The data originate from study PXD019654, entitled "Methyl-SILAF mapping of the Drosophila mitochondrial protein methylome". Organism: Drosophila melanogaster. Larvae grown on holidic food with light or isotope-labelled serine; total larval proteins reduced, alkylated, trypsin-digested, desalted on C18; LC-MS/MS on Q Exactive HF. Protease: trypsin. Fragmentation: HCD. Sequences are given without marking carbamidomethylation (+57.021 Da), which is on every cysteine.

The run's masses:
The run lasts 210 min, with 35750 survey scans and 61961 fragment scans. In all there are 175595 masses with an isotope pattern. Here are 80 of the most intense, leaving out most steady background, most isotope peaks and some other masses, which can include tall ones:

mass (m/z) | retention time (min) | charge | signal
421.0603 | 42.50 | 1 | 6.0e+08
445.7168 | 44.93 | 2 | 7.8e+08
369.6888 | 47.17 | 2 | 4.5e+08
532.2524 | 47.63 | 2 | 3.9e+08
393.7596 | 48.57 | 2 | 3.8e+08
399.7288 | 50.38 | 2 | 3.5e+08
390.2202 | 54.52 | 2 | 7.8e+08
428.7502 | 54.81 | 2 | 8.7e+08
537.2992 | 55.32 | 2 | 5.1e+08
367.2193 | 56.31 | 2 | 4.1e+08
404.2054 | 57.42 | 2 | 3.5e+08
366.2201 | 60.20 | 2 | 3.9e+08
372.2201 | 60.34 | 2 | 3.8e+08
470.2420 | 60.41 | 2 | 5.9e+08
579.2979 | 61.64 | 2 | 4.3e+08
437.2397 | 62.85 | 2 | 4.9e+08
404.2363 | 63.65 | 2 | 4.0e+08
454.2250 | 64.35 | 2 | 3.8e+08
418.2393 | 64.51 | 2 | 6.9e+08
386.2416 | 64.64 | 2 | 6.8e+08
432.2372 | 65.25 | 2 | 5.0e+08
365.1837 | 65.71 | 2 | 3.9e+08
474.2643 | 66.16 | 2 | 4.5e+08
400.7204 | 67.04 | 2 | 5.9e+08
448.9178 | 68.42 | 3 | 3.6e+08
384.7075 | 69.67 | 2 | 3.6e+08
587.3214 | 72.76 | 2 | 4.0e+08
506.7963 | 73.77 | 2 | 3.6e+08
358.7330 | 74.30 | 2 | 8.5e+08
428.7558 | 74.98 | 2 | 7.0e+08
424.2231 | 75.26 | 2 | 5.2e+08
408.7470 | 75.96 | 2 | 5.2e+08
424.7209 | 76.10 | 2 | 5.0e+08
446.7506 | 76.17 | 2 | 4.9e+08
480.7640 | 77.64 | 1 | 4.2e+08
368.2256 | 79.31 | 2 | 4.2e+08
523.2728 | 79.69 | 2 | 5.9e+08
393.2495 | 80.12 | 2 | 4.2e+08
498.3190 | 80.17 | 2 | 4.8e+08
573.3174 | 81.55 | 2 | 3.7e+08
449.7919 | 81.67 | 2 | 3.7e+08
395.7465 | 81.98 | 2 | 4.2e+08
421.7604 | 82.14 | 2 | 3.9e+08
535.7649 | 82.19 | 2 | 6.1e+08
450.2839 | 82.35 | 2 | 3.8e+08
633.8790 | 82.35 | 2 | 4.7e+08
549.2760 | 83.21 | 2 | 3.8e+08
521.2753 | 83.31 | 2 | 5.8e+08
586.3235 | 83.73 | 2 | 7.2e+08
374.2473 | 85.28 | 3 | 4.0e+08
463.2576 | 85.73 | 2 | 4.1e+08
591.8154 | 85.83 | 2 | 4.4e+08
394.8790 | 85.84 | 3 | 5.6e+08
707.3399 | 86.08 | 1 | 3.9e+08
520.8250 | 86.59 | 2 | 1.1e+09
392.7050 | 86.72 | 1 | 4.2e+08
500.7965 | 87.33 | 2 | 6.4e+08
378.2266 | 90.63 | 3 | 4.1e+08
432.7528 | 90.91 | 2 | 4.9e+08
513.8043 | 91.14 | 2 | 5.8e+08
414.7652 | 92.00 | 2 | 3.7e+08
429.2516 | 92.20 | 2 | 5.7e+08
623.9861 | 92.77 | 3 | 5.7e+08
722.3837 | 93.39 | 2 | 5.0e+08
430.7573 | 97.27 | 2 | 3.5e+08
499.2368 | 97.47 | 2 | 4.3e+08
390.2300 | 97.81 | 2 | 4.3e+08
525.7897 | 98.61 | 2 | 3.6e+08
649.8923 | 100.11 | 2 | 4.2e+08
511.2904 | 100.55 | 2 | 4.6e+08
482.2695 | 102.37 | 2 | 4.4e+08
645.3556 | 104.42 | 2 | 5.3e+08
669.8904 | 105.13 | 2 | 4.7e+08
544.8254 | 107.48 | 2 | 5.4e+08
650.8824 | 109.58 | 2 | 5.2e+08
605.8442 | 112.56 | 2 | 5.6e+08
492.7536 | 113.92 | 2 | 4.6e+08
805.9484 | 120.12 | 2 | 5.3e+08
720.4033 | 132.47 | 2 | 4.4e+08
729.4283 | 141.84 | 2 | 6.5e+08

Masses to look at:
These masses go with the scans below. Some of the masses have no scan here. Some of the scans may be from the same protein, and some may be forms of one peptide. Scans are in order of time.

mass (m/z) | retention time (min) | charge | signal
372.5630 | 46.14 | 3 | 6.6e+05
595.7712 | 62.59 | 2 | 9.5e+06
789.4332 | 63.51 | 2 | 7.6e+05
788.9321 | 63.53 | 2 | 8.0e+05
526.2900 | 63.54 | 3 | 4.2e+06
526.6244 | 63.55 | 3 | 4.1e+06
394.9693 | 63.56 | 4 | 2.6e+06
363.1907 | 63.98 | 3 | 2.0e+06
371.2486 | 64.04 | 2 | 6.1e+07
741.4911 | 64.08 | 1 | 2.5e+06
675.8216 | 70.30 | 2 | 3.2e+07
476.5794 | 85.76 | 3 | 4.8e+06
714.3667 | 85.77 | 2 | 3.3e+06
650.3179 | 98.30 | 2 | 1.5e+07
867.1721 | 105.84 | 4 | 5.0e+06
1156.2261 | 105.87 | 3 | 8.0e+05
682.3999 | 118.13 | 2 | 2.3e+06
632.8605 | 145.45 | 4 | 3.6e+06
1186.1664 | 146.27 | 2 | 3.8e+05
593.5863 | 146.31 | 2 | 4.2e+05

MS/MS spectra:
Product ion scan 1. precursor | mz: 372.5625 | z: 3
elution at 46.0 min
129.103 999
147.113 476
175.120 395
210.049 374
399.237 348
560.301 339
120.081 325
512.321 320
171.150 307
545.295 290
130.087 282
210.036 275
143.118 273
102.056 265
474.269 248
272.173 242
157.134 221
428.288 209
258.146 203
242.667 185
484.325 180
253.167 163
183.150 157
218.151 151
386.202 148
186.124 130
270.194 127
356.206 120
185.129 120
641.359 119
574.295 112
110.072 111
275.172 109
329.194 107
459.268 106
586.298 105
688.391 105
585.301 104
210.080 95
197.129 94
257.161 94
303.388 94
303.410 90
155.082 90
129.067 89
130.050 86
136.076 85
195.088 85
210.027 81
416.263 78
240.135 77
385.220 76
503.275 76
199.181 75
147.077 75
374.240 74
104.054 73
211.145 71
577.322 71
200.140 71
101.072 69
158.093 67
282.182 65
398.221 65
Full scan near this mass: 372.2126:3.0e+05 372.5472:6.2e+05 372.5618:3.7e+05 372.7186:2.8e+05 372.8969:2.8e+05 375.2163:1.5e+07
Suggested sequence: RQAFGKPIAK
Certainty: 99%
Also possible: n/a
Source protein: Short-chain specific acyl-CoA dehydrogenase, mitochondrial (Arc42, Q9VDT1)
Labelled peaks: {"y1": 147.113, "y2": 218.151, "y4": 428.288, "y8(2+)": 416.263, "b3": 356.206, "b4": 503.275, "b5": 560.301, "b6": 688.391, "y1-18": 129.103, "y1-17": 130.087, "y2-18": 200.140, "immonium Q": 101.072, "immonium F": 120.081}

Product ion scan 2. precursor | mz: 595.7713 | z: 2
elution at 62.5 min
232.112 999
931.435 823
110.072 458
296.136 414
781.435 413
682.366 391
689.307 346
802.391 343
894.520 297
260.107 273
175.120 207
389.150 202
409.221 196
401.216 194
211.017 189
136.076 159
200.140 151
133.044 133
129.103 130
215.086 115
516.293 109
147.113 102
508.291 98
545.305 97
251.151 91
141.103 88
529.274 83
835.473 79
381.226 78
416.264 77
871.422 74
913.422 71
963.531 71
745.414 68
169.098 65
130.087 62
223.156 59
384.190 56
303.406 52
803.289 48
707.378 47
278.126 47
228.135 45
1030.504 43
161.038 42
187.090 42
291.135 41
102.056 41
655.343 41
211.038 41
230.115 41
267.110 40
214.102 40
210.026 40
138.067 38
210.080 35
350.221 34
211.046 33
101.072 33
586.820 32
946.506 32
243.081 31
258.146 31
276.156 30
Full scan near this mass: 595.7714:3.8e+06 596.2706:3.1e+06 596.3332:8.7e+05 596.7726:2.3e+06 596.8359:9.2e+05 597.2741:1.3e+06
Suggested sequence: CVELCQPER
Certainty: 99%
Also possible: n/a
Source protein: Phosphoenolpyruvate carboxykinase [GTP] (Pepck2, Q7JXB5)
Labelled peaks: {"y1": 175.120, "y3": 401.216, "y4": 529.274, "y5": 689.307, "y6": 802.391, "y7": 931.435, "y8": 1030.504, "b2": 260.107, "b3": 389.150, "y3-17": 384.190, "y7-18": 913.422, "a1": 133.044, "a2": 232.112, "immonium Q": 101.072, "immonium E": 102.056}

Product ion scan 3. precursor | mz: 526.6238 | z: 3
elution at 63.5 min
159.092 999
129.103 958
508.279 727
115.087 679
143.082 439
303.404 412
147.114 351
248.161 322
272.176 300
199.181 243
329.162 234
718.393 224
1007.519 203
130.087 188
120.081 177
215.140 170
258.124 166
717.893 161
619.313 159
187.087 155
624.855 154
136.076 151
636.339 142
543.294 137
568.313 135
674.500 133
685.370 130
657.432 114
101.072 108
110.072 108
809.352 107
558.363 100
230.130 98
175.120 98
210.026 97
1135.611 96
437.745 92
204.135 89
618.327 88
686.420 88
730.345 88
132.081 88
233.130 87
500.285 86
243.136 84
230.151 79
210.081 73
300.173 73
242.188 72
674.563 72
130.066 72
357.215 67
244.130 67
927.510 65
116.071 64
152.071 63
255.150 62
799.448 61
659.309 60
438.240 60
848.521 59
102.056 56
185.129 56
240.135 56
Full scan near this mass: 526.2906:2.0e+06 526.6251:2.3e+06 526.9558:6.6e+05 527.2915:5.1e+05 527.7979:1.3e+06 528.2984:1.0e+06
Suggested sequence: AAWLKDQKQPYTK with an M+1 precursor
Certainty: 99%
Also possible: n/a
Source protein: Short-chain specific acyl-CoA dehydrogenase, mitochondrial (Arc42, Q9VDT1)
Labelled peaks: {"y1": 147.114, "y2": 248.161, "y4": 508.279, "y5": 636.339, "y8": 1007.519, "y9": 1135.611, "y9(2+)": 568.313, "y10(2+)": 624.855, "y11(2+)": 717.893, "b2": 143.082, "b3": 329.162, "b6": 685.370, "y1-18": 129.103, "y1-17": 130.087, "y2-18": 230.151, "y2-17(2+)": 116.071, "y5-18": 618.327, "y5-17": 619.313, "y7-18(2+)": 437.745, "y7-17(2+)": 438.240, "a2": 115.087, "int. AW-28": 230.130, "int. LK": 242.188, "int. KD": 244.130, "int. AW": 258.124, "int. WL-28": 272.176, "int. WL": 300.173, "int. LKD": 357.215, "int. KDQK": 500.285, "int. WLKD": 543.294, "immonium Q": 101.072, "immonium Y": 136.076, "immonium W": 159.092, "y11(2+) 13C": 718.393}

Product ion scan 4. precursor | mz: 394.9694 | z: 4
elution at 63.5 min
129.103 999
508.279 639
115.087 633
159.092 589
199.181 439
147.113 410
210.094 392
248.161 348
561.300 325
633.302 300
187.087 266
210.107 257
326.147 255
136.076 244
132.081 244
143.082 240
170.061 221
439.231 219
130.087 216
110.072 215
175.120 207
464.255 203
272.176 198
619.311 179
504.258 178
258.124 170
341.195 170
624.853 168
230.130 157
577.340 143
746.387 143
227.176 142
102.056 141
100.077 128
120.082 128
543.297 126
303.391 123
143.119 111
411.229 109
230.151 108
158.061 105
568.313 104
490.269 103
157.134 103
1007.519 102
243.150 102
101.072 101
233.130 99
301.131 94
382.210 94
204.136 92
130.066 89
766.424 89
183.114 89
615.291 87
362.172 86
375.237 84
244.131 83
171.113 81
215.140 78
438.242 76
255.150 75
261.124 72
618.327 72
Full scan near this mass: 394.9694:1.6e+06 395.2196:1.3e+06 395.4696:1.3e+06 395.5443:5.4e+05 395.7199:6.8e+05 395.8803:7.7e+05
Suggested sequence: AAWLKDQKQPYTK
Certainty: 99%
Also possible: n/a
Source protein: Short-chain specific acyl-CoA dehydrogenase, mitochondrial (Arc42, Q9VDT1)
Labelled peaks: {"y1": 147.113, "y2": 248.161, "y3": 411.229, "y4": 508.279, "y8": 1007.519, "y9(2+)": 568.313, "y10(2+)": 624.853, "b2": 143.082, "y1-18": 129.103, "y1-17": 130.087, "y2-18": 230.151, "y4-18": 490.269, "y5-18": 618.327, "y5-17": 619.311, "a2": 115.087, "int. PYT": 362.172, "int. WLKD": 543.297, "immonium Q": 101.072, "immonium Y": 136.076, "immonium W": 159.092}

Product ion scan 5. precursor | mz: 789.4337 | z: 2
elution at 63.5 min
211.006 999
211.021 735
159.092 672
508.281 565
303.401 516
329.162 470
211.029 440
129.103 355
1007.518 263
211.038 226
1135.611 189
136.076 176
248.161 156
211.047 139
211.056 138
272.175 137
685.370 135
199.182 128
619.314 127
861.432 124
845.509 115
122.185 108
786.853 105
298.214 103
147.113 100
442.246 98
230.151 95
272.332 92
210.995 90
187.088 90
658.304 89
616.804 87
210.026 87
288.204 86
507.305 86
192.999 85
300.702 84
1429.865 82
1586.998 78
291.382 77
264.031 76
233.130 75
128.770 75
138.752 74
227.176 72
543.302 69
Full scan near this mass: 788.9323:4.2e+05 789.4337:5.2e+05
Suggested sequence: AAWLKDQKQPYTK with an M+1 precursor
Certainty: 99%
Also possible: n/a
Source protein: Short-chain specific acyl-CoA dehydrogenase, mitochondrial (Arc42, Q9VDT1)
Labelled peaks: {"y1": 147.113, "y2": 248.161, "y4": 508.281, "y8": 1007.518, "y9": 1135.611, "b3": 329.162, "b4": 442.246, "b6": 685.370, "y1-18": 129.103, "y2-18": 230.151, "y5-17": 619.314, "immonium Y": 136.076, "immonium W": 159.092}

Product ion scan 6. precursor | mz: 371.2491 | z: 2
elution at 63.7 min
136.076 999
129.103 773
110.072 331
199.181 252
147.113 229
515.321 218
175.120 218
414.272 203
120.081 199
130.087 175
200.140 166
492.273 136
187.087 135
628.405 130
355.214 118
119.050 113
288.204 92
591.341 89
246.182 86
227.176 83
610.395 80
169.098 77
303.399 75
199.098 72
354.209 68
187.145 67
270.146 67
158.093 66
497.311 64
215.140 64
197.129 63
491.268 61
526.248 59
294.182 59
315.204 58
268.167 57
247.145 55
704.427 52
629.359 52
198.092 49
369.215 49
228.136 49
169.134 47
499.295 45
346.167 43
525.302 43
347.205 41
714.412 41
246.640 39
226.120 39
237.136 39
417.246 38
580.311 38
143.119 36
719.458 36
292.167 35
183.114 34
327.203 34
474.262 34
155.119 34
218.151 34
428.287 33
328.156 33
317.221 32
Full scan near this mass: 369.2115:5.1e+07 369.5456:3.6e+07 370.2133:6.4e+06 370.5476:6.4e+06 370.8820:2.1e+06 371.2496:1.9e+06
Suggested sequence: ILTPAVK
Certainty: 99%
Also possible: n/a
Source protein: Phosphoenolpyruvate carboxykinase [GTP] (Pepck2, Q7JXB5)
Labelled peaks: {"y1": 147.113, "y2": 246.182, "y3": 317.221, "y4": 414.272, "y5": 515.321, "y6": 628.405, "b2": 227.176, "y1-18": 129.103, "y1-17": 130.087, "y5-18": 497.311, "y6-18": 610.395, "a2": 199.181, "int. PAV": 268.167, "int. TPA": 270.146, "int. TPAV": 369.215}

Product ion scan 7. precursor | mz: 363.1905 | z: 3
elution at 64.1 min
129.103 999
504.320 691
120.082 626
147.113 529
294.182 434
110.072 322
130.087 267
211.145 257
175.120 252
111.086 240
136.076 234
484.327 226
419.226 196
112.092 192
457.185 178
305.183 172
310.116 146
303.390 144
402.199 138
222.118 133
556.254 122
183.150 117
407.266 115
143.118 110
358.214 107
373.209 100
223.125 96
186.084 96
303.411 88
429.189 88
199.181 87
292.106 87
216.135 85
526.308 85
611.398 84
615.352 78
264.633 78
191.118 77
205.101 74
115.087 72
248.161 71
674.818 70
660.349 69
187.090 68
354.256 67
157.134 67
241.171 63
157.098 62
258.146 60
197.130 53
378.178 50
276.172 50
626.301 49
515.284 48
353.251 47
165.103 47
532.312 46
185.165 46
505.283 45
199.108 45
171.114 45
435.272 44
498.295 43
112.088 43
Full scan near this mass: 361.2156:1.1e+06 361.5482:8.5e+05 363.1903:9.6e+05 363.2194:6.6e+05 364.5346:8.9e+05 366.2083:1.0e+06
Suggested sequence: GDHFVLNGTK
Certainty: 99%
Also possible: n/a
Source protein: Short-chain specific acyl-CoA dehydrogenase, mitochondrial (Arc42, Q9VDT1)
Labelled peaks: {"y1": 147.113, "y2": 248.161, "y3": 305.183, "y4": 419.226, "y5": 532.312, "b3": 310.116, "b4": 457.185, "b5": 556.254, "y1-18": 129.103, "y1-17": 130.087, "y4-17": 402.199, "y5-17": 515.284, "y5-17(2+)": 258.146, "b3-18": 292.106, "a4": 429.189, "immonium H": 110.072, "immonium F": 120.082}

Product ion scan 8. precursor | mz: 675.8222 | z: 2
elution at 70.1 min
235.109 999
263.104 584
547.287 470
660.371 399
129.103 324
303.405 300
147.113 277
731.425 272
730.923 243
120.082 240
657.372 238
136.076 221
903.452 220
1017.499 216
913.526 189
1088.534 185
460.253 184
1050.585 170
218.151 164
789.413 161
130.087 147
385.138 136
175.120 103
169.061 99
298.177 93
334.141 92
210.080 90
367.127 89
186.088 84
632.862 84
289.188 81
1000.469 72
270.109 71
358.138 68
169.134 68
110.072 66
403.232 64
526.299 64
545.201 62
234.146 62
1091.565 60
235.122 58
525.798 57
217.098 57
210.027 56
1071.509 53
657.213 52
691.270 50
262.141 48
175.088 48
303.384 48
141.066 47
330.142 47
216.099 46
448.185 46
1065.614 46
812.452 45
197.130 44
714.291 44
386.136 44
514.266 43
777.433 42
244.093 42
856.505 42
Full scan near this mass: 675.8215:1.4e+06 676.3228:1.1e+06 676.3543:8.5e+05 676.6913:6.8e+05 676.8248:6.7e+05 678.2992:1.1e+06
Suggested sequence: DFANNELSGNAAK
Certainty: 99%
Also possible: n/a
Source protein: Short-chain specific acyl-CoA dehydrogenase, mitochondrial (Arc42, Q9VDT1)
Labelled peaks: {"y1": 147.113, "y2": 218.151, "y3": 289.188, "y4": 403.232, "y5": 460.253, "y6": 547.287, "y7": 660.371, "y8": 789.413, "y9": 903.452, "y10": 1017.499, "y11": 1088.534, "b2": 263.104, "b3": 334.141, "b4": 448.185, "b6": 691.270, "y1-18": 129.103, "y1-17": 130.087, "y10-17": 1000.469, "y11-17": 1071.509, "b5-17": 545.201, "a2": 235.109, "int. AN": 186.088, "int. NE-28": 216.099, "int. NE": 244.093, "int. SGNA": 330.142, "int. NNE": 358.138, "immonium F": 120.082}

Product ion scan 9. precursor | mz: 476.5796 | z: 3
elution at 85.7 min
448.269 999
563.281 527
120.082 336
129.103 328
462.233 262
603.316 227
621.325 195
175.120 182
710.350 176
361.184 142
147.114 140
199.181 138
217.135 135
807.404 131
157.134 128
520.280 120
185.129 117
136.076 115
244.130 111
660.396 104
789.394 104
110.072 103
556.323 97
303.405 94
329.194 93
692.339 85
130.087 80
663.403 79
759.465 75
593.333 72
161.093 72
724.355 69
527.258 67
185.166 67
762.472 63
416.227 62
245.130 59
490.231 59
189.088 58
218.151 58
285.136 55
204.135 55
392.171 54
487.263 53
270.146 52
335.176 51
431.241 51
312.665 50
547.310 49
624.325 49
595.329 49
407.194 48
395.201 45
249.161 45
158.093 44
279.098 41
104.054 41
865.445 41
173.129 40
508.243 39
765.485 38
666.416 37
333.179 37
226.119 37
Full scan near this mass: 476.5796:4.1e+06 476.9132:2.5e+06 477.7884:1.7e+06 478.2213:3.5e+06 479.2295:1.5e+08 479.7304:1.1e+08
Suggested sequence: KDYITPFTTGER
Certainty: 99%
Also possible: n/a
Source protein: Short-chain specific acyl-CoA dehydrogenase, mitochondrial (Arc42, Q9VDT1)
Labelled peaks: {"y1": 175.120, "y3": 361.184, "y4": 462.233, "y5": 563.281, "y6": 710.350, "y7": 807.404, "b2": 244.130, "b3": 407.194, "b4": 520.280, "b5": 621.325, "b7": 865.445, "y1-17": 158.093, "y6-18": 692.339, "y7-18": 789.394, "y7-18(2+)": 395.201, "b2-18": 226.119, "b5-18": 603.316, "a5": 593.333, "int. PF-28": 217.135, "int. PF": 245.130, "int. DY": 279.098, "immonium F": 120.082, "immonium Y": 136.076}

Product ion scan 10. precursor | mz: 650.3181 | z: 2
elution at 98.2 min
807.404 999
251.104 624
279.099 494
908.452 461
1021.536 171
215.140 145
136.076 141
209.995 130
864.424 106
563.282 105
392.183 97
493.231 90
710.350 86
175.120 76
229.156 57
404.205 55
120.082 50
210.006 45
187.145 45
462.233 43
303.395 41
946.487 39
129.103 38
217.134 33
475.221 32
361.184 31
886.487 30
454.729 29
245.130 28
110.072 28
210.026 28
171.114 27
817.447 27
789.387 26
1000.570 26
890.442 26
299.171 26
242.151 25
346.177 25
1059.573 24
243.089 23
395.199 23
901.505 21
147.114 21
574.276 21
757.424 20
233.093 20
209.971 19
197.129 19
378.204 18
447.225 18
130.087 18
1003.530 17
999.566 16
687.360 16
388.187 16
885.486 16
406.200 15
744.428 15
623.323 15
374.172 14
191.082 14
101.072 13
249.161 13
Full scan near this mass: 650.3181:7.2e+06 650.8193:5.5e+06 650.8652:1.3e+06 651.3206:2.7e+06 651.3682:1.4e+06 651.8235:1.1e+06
Compared with scan 9, this peptide measures about 128.10 Da lighter. Shared peaks include that scan's y1, y3, y4, y5, y6 and y7. Shifted by that mass: scan 9's b3 to 279.099 (b2 here), b4 to 392.183 (b3 here), b5 to 493.231 (b4 here).
Suggested sequence: DYITPFTTGER
Certainty: 99%
Also possible: n/a
Source protein: Short-chain specific acyl-CoA dehydrogenase, mitochondrial (Arc42, Q9VDT1)
Labelled peaks: {"y1": 175.120, "y3": 361.184, "y4": 462.233, "y5": 563.282, "y6": 710.350, "y7": 807.404, "y7(2+)": 404.205, "y8": 908.452, "y8(2+)": 454.729, "y9": 1021.536, "b2": 279.099, "b3": 392.183, "b4": 493.231, "y7-18": 789.387, "y7-18(2+)": 395.199, "y8-18": 890.442, "y9-18": 1003.530, "b3-18": 374.172, "b4-18": 475.221, "a2": 251.104, "int. IT-28": 187.145, "int. IT-18": 197.129, "int. IT": 215.140, "int. PF-28": 217.134, "int. PF": 245.130, "int. TPF": 346.177, "int. YIT": 378.204, "int. TPFT": 447.225, "immonium F": 120.082, "immonium Y": 136.076}

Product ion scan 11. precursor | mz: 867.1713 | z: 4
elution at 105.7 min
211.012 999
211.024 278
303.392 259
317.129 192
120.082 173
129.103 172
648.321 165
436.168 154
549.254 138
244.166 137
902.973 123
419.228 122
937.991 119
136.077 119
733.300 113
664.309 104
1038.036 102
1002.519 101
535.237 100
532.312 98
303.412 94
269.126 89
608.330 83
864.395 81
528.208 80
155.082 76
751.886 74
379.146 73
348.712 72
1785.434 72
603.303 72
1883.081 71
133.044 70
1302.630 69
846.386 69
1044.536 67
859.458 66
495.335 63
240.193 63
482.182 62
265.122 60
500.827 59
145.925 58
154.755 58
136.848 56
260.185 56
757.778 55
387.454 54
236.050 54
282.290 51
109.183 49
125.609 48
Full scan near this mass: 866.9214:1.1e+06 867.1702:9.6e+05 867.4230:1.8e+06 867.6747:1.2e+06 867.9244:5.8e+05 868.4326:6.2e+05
Suggested sequence: VGCFALSEPGNGSDAGAASTIATDKGDHFVLNGTK with an M+1 precursor
Certainty: 80%
Also possible: VGCFALSEPGN[Deamidated]GSDAGAASTIATDKGDHFVLNGTK (prob. 10%)
Source protein: Short-chain specific acyl-CoA dehydrogenase, mitochondrial (Arc42, Q9VDT1)
Labelled peaks (first sequence): {"y4": 419.228, "y5": 532.312, "y11(2+)": 608.330, "y14(2+)": 751.886, "y18(2+)": 937.991, "b3": 317.129, "b5": 535.237, "b6": 648.321, "b8": 864.395, "b8-18": 846.386, "a2": 129.103, "int. PGN": 269.126, "int. CFA": 379.146, "int. GCFA": 436.168, "int. PGNGSD": 528.208, "immonium F": 120.082, "immonium C(cam)": 133.044}

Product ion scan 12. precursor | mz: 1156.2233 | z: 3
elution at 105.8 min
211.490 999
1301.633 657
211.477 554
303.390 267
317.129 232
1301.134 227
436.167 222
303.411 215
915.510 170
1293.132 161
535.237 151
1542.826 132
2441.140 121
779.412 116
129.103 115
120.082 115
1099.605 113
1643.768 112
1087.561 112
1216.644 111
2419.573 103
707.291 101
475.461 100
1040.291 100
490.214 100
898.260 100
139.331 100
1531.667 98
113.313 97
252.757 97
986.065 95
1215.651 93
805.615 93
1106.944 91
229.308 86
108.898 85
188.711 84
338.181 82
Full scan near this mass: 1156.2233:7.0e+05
Suggested sequence: VGCFALSEPGN[Deamidated]GSDAGAASTIATDKGDHFVLNGTK with an M+1 precursor
Certainty: 45%
Also possible: VGCFALSEPGNGSDAGAASTIATDKGDHFVLNGTK with an M+2 precursor (prob. 15%)
Source protein: Short-chain specific acyl-CoA dehydrogenase, mitochondrial (Arc42, Q9VDT1), if the peptide is right
Labelled peaks (first sequence): {"y8": 915.510, "y10": 1087.561, "y11": 1215.651, "y27(2+)": 1301.633, "b3": 317.129, "b5": 535.237, "a2": 129.103, "int. GCFA": 436.167, "immonium F": 120.082}

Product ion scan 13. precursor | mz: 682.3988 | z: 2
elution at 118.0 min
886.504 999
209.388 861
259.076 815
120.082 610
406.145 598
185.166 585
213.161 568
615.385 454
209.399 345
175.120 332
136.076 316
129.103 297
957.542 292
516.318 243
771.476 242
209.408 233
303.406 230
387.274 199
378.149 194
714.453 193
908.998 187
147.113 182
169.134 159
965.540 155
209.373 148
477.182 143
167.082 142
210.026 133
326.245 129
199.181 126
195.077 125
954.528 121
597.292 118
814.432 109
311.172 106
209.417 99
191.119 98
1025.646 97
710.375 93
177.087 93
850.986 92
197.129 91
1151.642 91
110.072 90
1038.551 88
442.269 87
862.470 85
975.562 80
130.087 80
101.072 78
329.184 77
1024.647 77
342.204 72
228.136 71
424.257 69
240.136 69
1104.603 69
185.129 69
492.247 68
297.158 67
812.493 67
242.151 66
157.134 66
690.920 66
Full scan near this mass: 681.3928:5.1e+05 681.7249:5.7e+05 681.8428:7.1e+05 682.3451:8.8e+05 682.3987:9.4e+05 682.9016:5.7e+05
Suggested sequence: LVIAGSILKEYAS
Certainty: 99%
Also possible: n/a
Source protein: Short-chain specific acyl-CoA dehydrogenase, mitochondrial (Arc42, Q9VDT1)
Labelled peaks: {"y2": 177.087, "y5": 597.292, "y6": 710.375, "y10": 1038.551, "y11": 1151.642, "b2": 213.161, "b3": 326.245, "b10": 1024.647, "a2": 185.166, "immonium Y": 136.076, "b10 13C": 1025.646}

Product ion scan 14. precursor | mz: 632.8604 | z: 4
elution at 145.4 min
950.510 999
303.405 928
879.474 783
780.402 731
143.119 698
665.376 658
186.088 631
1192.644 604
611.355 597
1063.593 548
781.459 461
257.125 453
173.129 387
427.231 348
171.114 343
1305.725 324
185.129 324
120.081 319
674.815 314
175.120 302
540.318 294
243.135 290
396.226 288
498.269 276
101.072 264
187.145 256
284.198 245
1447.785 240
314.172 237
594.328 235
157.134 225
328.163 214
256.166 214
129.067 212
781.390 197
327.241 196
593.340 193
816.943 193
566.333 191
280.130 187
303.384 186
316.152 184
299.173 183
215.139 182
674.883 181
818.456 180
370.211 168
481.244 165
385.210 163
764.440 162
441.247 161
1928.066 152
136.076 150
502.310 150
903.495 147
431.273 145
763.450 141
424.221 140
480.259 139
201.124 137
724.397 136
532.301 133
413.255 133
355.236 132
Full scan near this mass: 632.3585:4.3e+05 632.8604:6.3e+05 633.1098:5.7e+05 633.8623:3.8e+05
Suggested sequence: IGIAGQALGIGQAALELAVDYAQKR with an M+2 precursor
Certainty: 99%
Also possible: n/a
Source protein: Short-chain specific acyl-CoA dehydrogenase, mitochondrial (Arc42, Q9VDT1)
Labelled peaks: {"y1": 175.120, "y3": 431.273, "y4": 502.310, "y5": 665.376, "y6": 780.402, "y7": 879.474, "y8": 950.510, "y9": 1063.593, "y9(2+)": 532.301, "y10": 1192.644, "y11": 1305.725, "y13": 1447.785, "y13(2+)": 724.397, "y15(2+)": 816.943, "b2": 171.114, "b3": 284.198, "b4": 355.236, "b6": 540.318, "b7": 611.355, "b9": 781.459, "b7-18": 593.340, "b7-17": 594.328, "b9-18": 763.450, "b9-17": 764.440, "a2": 143.119, "a4": 327.241, "int. AG": 129.067, "int. IA-28": 157.134, "int. IA": 185.129, "int. GQ": 186.088, "int. LE-28": 215.139, "int. LE": 243.135, "int. AAL": 256.166, "int. AGQ": 257.125, "int. IGQ": 299.173, "int. ALE": 314.172, "int. AGQA": 328.163, "int. IAGQ": 370.211, "int. AALE": 385.210, "immonium Q": 101.072, "immonium Y": 136.076}

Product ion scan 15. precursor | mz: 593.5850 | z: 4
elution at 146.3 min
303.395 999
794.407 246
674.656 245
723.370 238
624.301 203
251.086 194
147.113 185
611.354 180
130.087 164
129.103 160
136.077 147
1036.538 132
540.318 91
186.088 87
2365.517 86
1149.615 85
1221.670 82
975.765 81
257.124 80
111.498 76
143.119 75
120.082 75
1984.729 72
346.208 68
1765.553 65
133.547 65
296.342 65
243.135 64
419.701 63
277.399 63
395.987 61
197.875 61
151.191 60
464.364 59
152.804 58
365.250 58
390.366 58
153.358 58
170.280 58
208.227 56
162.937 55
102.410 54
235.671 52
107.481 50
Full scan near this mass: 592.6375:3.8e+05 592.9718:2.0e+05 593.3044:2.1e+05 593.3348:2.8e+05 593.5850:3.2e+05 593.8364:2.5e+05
Suggested sequence: IGIAGQALGIGQAALELAVDYAQK with an M+1 precursor
Certainty: 90%
Also possible: n/a
Source protein: Short-chain specific acyl-CoA dehydrogenase, mitochondrial (Arc42, Q9VDT1)
Labelled peaks: {"y1": 147.113, "y3": 346.208, "y5": 624.301, "y6": 723.370, "y7": 794.407, "y9": 1036.538, "y10": 1149.615, "b6": 540.318, "b7": 611.354, "y1-18": 129.103, "y1-17": 130.087, "a2": 143.119, "int. AGQ": 257.124, "immonium Y": 136.077}

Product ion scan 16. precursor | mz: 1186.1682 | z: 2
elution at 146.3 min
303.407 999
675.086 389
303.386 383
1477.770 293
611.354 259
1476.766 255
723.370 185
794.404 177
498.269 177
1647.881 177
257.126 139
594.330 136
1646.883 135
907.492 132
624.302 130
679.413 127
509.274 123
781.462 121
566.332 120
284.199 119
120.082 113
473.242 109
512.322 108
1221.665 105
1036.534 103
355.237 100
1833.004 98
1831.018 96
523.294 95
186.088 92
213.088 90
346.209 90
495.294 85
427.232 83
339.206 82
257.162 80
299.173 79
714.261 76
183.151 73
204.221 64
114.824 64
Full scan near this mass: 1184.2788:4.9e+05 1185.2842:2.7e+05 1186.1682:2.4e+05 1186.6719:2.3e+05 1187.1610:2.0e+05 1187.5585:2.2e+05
Suggested sequence: IGIAGQALGIGQAALELAVDYAQK with an M+1 precursor
Certainty: 99%
Also possible: n/a
Source protein: Short-chain specific acyl-CoA dehydrogenase, mitochondrial (Arc42, Q9VDT1)
Labelled peaks: {"y3": 346.209, "y4": 509.274, "y5": 624.302, "y6": 723.370, "y7": 794.404, "y8": 907.492, "y9": 1036.534, "y14": 1476.766, "y16": 1646.883, "y18": 1831.018, "b3": 284.199, "b4": 355.237, "b7": 611.354, "b9": 781.462, "y2-18": 257.162, "b6-17": 523.294, "b7-17": 594.330, "int. AGQ": 257.126, "int. IGQ": 299.173, "y14 13C": 1477.770, "y16 13C": 1647.881}

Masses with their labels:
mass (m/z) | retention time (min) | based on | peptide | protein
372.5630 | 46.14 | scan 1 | RQAFGKPIAK | Arc42
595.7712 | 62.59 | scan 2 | CVELCQPER | Pepck2
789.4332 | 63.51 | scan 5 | AAWLKDQKQPYTK with an M+1 precursor | Arc42
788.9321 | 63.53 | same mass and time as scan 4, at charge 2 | AAWLKDQKQPYTK | Arc42
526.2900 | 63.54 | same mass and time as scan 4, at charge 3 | AAWLKDQKQPYTK | Arc42
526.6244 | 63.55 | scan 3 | AAWLKDQKQPYTK with an M+1 precursor | Arc42
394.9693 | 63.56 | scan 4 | AAWLKDQKQPYTK | Arc42
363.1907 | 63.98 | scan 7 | GDHFVLNGTK | Arc42
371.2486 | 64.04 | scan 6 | ILTPAVK | Pepck2
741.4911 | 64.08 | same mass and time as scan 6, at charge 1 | ILTPAVK | Pepck2
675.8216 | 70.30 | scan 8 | DFANNELSGNAAK | Arc42
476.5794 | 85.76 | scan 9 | KDYITPFTTGER | Arc42
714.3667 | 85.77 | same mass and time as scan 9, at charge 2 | KDYITPFTTGER | Arc42
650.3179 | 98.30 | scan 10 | DYITPFTTGER | Arc42
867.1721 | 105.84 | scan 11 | VGCFALSEPGNGSDAGAASTIATDKGDHFVLNGTK with an M+1 precursor (uncertain) | Arc42
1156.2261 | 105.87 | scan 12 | VGCFALSEPGN[Deamidated]GSDAGAASTIATDKGDHFVLNGTK with an M+1 precursor (only a guess) | Arc42, if the peptide is right
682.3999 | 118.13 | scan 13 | LVIAGSILKEYAS | Arc42
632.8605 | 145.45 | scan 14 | IGIAGQALGIGQAALELAVDYAQKR with an M+2 precursor | Arc42
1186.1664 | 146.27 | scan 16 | IGIAGQALGIGQAALELAVDYAQK with an M+1 precursor | Arc42
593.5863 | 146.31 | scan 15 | IGIAGQALGIGQAALELAVDYAQK with an M+1 precursor | Arc42

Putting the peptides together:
- Scans 1, 3, 4, 5, 7, 8, 9, 10, 11, 13, 14, 15 and 16: 10 peptides of Short-chain specific acyl-CoA dehydrogenase, mitochondrial (Arc42, Q9VDT1). These scans cover residues 40-52, 130-176, 266-299, 324-336 and 393-405 of its 405 residues. Scan 12 may belong here too.
- Scans 2 and 6: 2 peptides of Phosphoenolpyruvate carboxykinase [GTP] (Pepck2, Q7JXB5). These scans cover residues 38-44 and 50-58 of its 638 residues.